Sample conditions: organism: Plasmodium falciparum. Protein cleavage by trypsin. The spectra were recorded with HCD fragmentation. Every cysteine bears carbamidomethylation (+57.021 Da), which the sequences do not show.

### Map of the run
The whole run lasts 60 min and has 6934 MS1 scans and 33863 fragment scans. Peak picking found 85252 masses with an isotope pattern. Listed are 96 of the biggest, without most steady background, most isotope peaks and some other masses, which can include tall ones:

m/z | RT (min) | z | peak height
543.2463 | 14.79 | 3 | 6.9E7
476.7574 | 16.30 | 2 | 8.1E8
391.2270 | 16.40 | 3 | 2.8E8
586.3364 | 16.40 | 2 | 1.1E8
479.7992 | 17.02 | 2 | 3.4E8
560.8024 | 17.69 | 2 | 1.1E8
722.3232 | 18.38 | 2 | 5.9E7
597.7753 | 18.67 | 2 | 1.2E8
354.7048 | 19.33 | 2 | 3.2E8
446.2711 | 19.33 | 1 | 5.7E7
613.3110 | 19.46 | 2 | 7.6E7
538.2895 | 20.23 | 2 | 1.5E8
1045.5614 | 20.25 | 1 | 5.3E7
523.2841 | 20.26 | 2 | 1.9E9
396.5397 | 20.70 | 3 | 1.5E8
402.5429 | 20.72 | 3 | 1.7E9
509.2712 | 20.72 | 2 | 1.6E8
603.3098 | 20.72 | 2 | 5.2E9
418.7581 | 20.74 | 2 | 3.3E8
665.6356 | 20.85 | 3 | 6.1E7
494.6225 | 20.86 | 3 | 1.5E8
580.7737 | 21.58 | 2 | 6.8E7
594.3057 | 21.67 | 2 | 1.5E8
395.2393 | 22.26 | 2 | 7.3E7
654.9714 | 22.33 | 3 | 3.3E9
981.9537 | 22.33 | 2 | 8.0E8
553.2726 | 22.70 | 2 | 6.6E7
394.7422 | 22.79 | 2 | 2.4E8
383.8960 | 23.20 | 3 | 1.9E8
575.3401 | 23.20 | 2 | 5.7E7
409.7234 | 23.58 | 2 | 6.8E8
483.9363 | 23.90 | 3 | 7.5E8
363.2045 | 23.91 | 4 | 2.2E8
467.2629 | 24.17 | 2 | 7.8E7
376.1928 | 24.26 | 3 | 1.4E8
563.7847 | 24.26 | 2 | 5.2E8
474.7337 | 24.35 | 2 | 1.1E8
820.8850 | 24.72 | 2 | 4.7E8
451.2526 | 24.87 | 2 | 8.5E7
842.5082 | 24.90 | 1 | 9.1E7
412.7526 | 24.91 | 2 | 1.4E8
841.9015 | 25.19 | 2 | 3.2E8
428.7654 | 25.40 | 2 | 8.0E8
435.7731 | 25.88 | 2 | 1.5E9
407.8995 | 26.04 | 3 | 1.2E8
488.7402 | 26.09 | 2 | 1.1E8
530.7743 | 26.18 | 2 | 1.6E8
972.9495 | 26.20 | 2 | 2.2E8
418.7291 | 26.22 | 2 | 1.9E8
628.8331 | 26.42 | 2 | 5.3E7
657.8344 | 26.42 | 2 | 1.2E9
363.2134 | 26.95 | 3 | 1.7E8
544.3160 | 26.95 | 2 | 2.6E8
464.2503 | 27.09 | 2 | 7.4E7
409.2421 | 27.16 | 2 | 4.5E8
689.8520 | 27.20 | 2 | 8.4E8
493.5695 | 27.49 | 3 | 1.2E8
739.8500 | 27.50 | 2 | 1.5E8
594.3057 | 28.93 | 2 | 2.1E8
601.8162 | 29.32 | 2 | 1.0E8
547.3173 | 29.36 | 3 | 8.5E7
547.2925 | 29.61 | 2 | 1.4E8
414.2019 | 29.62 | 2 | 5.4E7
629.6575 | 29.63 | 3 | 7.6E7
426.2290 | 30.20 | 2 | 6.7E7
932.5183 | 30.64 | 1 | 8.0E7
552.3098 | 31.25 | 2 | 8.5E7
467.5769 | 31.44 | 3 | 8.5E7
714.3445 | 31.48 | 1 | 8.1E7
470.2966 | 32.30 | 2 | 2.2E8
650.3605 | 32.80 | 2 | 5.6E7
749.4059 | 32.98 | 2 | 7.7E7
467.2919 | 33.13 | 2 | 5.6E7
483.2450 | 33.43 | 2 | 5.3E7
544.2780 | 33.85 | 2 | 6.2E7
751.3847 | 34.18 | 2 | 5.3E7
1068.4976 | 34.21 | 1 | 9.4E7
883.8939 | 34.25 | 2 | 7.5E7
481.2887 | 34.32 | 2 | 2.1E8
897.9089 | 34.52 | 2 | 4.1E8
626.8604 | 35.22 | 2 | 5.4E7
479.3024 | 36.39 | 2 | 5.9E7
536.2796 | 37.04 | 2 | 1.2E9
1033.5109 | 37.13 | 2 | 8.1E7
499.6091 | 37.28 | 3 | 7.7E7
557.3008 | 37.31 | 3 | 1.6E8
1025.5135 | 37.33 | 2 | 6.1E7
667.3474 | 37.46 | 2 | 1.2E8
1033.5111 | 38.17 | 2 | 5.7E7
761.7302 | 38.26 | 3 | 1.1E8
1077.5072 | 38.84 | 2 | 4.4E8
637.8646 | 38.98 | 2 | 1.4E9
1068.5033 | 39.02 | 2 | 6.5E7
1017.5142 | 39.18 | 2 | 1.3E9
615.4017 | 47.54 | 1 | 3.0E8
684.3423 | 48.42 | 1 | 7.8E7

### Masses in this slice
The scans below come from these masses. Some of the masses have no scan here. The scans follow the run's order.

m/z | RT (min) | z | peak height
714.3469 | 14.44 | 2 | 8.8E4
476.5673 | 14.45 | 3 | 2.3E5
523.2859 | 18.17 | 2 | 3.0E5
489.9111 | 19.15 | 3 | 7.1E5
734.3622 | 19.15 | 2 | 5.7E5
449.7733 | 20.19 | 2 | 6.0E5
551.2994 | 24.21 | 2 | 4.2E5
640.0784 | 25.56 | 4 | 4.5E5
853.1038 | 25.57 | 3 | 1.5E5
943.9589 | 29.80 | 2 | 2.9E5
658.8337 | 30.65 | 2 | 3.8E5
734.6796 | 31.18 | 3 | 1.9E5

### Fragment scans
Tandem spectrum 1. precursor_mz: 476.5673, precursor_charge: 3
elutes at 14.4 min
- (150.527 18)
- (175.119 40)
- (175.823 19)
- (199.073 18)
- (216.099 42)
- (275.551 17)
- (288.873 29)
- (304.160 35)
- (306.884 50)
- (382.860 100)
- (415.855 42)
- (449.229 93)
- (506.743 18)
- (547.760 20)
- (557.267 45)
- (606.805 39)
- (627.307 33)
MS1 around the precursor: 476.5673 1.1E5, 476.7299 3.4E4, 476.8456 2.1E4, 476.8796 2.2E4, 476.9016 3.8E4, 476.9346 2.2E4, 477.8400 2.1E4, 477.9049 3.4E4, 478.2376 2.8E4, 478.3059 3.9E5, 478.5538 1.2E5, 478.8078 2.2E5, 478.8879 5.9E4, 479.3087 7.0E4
Peaks accounted for: y1 = 175.119, y2 = 304.160, y5 = 627.307, y7²⁺ = 449.229, y8²⁺ = 506.743, y9²⁺ = 557.267, y10²⁺ = 606.805, b2 = 216.099, b2-NH3 = 199.073
Suggested sequence: TNVTDNRPPEER [near certain, 99%]

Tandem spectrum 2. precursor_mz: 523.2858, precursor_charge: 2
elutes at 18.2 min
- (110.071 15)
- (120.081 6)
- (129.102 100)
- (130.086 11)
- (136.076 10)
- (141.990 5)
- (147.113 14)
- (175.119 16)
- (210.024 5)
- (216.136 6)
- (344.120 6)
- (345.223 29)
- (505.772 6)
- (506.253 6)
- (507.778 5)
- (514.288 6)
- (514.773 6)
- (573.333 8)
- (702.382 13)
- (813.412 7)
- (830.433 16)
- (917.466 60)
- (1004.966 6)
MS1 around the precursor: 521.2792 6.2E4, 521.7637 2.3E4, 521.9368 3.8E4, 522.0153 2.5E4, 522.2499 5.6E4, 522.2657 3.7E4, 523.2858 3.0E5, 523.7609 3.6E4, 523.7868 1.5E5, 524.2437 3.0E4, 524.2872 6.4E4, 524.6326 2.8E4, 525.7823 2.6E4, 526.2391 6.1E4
Peaks accounted for: y1 = 175.119, y3 = 345.223, y5 = 573.333, y6 = 702.382, y7 = 830.433, y8 = 917.466, b2 = 216.136, y7-NH3 = 813.412, prec-H2O²⁺ = 514.288, prec-NH3²⁺ = 514.773
Suggested sequence: KSQELDGLR [near certain, 99%]

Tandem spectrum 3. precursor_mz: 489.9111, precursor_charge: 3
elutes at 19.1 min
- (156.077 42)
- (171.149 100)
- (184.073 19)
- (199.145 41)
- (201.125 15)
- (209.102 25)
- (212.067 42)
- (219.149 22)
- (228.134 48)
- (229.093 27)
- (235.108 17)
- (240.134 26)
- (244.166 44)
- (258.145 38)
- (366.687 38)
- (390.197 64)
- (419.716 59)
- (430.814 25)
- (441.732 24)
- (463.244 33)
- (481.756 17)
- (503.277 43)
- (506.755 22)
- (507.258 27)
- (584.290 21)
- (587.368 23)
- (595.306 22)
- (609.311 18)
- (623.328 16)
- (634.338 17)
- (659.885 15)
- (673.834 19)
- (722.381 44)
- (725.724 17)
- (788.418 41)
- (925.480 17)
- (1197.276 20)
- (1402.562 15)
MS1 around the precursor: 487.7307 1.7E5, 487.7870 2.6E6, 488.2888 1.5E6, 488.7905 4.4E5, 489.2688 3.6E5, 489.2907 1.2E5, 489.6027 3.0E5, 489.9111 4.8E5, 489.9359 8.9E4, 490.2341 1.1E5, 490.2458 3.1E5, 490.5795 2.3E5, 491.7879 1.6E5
Peaks accounted for: y3 = 390.197, y4 = 503.277, y7 = 788.418, y8 = 925.480, y8²⁺ = 463.244, y9²⁺ = 506.755, b2 = 229.093, y2-H2O = 258.145, b2-NH3 = 212.067, y9²⁺ isotope = 507.258
Suggested sequence: NNNISHGDIINEK [near certain, 99%]

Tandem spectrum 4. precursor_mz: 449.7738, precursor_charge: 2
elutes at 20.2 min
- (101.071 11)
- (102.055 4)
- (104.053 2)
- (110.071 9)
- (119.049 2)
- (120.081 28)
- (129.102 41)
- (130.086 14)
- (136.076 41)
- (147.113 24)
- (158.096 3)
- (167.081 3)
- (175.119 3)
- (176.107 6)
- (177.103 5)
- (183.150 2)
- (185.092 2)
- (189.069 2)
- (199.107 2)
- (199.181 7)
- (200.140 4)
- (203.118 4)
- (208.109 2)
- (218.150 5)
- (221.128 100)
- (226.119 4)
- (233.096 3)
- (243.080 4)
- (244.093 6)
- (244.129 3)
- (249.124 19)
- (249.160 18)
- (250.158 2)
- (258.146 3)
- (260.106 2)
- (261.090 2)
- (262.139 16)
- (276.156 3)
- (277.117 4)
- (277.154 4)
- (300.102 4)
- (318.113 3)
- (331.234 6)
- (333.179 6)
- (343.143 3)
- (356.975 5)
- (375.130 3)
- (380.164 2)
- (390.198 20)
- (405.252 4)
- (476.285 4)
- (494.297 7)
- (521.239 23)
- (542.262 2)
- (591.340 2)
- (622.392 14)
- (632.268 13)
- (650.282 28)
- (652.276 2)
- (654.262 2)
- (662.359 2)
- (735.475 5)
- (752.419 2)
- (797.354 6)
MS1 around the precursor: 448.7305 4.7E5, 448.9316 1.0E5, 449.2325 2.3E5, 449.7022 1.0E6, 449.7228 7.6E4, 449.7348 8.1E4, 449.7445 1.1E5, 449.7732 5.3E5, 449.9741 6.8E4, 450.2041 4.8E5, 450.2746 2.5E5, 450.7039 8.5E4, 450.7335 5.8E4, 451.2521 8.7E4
Peaks accounted for: y1 = 147.113, y2 = 218.150, y3 = 331.234, y4 = 494.297, y5 = 622.392, y6 = 735.475, b2 = 277.154, b3 = 405.252, y1-H2O = 129.102, y1-NH3 = 130.086, y2-H2O = 200.140, y4-H2O = 476.285, a2 = 249.160, imm. Y = 136.076
Suggested sequence: YIKYLAK [near certain, 99%]
Further peaks fit a co-eluting peptide: TFEMGADK (2+), giving b2 = 249.124, y2 = 262.139, y3 = 333.179, y4 = 390.198, y5 = 521.239, y6 = 650.282, y7 = 797.354

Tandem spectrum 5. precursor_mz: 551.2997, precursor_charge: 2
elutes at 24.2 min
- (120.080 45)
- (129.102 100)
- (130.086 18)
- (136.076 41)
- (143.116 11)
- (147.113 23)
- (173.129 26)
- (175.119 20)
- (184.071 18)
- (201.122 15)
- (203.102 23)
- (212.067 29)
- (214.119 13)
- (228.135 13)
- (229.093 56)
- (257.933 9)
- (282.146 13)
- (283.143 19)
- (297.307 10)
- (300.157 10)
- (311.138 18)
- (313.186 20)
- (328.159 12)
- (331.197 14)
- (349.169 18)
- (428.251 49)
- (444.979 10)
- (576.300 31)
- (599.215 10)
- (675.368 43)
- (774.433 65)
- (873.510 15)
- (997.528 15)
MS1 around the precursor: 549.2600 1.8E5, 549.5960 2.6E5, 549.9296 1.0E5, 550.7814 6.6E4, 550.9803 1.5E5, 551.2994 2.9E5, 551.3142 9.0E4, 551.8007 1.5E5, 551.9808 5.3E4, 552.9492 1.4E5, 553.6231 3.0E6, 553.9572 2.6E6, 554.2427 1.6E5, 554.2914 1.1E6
Peaks accounted for: y1 = 147.113, y3 = 349.169, y5 = 576.300, y6 = 675.368, y7 = 774.433, y8 = 873.510, b2 = 229.093, b3 = 328.159, y1-H2O = 129.102, y1-NH3 = 130.086, y8-H2O²⁺ = 428.251, b2-NH3 = 212.067, b3-NH3 = 311.138, int(LS-CO) = 173.129, int(LS) = 201.122, int(NV) = 214.119, int(NL) = 228.135, int(NVV) = 313.186
Suggested sequence: NNVVVNLSDK [near certain, 99%]

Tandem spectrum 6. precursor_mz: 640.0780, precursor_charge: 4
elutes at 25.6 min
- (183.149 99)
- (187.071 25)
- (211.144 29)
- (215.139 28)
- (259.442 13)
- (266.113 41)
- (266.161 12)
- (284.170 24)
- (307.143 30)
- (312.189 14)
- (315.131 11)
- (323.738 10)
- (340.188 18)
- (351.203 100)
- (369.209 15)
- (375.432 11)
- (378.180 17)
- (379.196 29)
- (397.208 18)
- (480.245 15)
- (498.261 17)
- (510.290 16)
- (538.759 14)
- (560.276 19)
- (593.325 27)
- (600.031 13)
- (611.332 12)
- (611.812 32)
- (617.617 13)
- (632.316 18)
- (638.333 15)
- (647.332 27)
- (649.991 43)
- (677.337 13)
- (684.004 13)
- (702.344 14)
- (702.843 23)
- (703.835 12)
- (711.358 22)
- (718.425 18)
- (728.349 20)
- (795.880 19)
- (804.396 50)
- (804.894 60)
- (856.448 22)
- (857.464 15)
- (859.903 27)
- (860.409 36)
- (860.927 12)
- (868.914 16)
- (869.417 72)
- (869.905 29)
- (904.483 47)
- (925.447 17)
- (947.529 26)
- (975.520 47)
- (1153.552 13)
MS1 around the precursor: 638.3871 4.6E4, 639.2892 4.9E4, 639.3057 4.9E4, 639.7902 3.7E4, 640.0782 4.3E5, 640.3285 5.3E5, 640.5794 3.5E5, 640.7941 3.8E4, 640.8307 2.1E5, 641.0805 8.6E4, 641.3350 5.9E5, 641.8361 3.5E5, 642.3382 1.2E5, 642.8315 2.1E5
Peaks accounted for: y2 = 284.170, y6 = 728.349, y7 = 856.448, y11²⁺ = 611.812, y12²⁺ = 647.332, y13²⁺ = 711.358, y15²⁺ = 804.396, y16²⁺ = 868.914, y17²⁺ = 925.447, b2 = 187.071, b4 = 397.208, b5 = 510.290, b6 = 611.332, y2-H2O = 266.161, y8-H2O = 975.520, y12-H2O²⁺ = 638.333, y13-H2O²⁺ = 702.344, y13-NH3²⁺ = 702.843, y15-NH3²⁺ = 795.880, y16-H2O²⁺ = 859.903, y16-NH3²⁺ = 860.409, b3-H2O = 266.113, b4-H2O = 379.196, b6-H2O = 593.325, a4 = 369.209, int(ITP) = 312.189, int(GEQ) = 315.131, int(PLE) = 340.188, y15²⁺ isotope = 804.894
Suggested sequence: EGPIITPLEGEQAGTAHKEDVTHK [near certain, 99%]

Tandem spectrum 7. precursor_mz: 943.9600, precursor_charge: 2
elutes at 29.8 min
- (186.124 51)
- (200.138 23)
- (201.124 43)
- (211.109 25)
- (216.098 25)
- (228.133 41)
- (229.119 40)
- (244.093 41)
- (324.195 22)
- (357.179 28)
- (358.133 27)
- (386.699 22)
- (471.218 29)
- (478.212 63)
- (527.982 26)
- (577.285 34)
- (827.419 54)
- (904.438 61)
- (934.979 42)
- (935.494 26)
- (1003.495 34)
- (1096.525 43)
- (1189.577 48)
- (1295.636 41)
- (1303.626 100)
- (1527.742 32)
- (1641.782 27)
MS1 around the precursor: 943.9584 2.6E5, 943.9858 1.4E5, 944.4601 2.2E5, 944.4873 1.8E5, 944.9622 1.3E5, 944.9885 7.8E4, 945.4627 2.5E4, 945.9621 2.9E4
Peaks accounted for: y4 = 478.212, y5 = 577.285, y8 = 904.438, y9 = 1003.495, y11 = 1189.577, y12 = 1303.626, b2 = 228.133, b3 = 357.179, b4 = 471.218, y15-H2O = 1641.782, b2-NH3 = 211.109, a2 = 200.138, int(NE-CO) = 216.098, int(NE) = 244.093, int(NEN) = 358.133
Suggested sequence: INENINDAVNNVVSEDK [near certain, 99%]

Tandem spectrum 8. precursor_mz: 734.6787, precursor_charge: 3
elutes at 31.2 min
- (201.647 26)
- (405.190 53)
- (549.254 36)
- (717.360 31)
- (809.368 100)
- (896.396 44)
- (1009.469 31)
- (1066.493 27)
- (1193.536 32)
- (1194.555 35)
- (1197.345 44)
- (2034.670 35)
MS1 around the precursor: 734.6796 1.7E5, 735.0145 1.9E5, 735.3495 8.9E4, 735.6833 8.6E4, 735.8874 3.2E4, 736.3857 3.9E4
Peaks accounted for: y5 = 549.254, y7 = 809.368, y7²⁺ = 405.190, y8 = 896.396, y9 = 1009.469, b10 = 1193.536
Suggested sequence: LAKPDDNFYELSPYASDEK [toss-up, 60%]

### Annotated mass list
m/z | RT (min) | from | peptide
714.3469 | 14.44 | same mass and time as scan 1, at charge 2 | TNVTDNRPPEER
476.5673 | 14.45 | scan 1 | TNVTDNRPPEER
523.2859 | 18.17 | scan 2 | KSQELDGLR
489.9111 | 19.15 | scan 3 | NNNISHGDIINEK
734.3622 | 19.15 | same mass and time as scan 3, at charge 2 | NNNISHGDIINEK
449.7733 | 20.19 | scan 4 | YIKYLAK
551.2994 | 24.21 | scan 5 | NNVVVNLSDK
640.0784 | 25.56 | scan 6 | EGPIITPLEGEQAGTAHKEDVTHK
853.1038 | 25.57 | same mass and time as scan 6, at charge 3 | EGPIITPLEGEQAGTAHKEDVTHK
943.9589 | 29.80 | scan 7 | INENINDAVNNVVSEDK
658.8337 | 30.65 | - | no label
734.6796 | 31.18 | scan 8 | LAKPDDNFYELSPYASDEK (uncertain)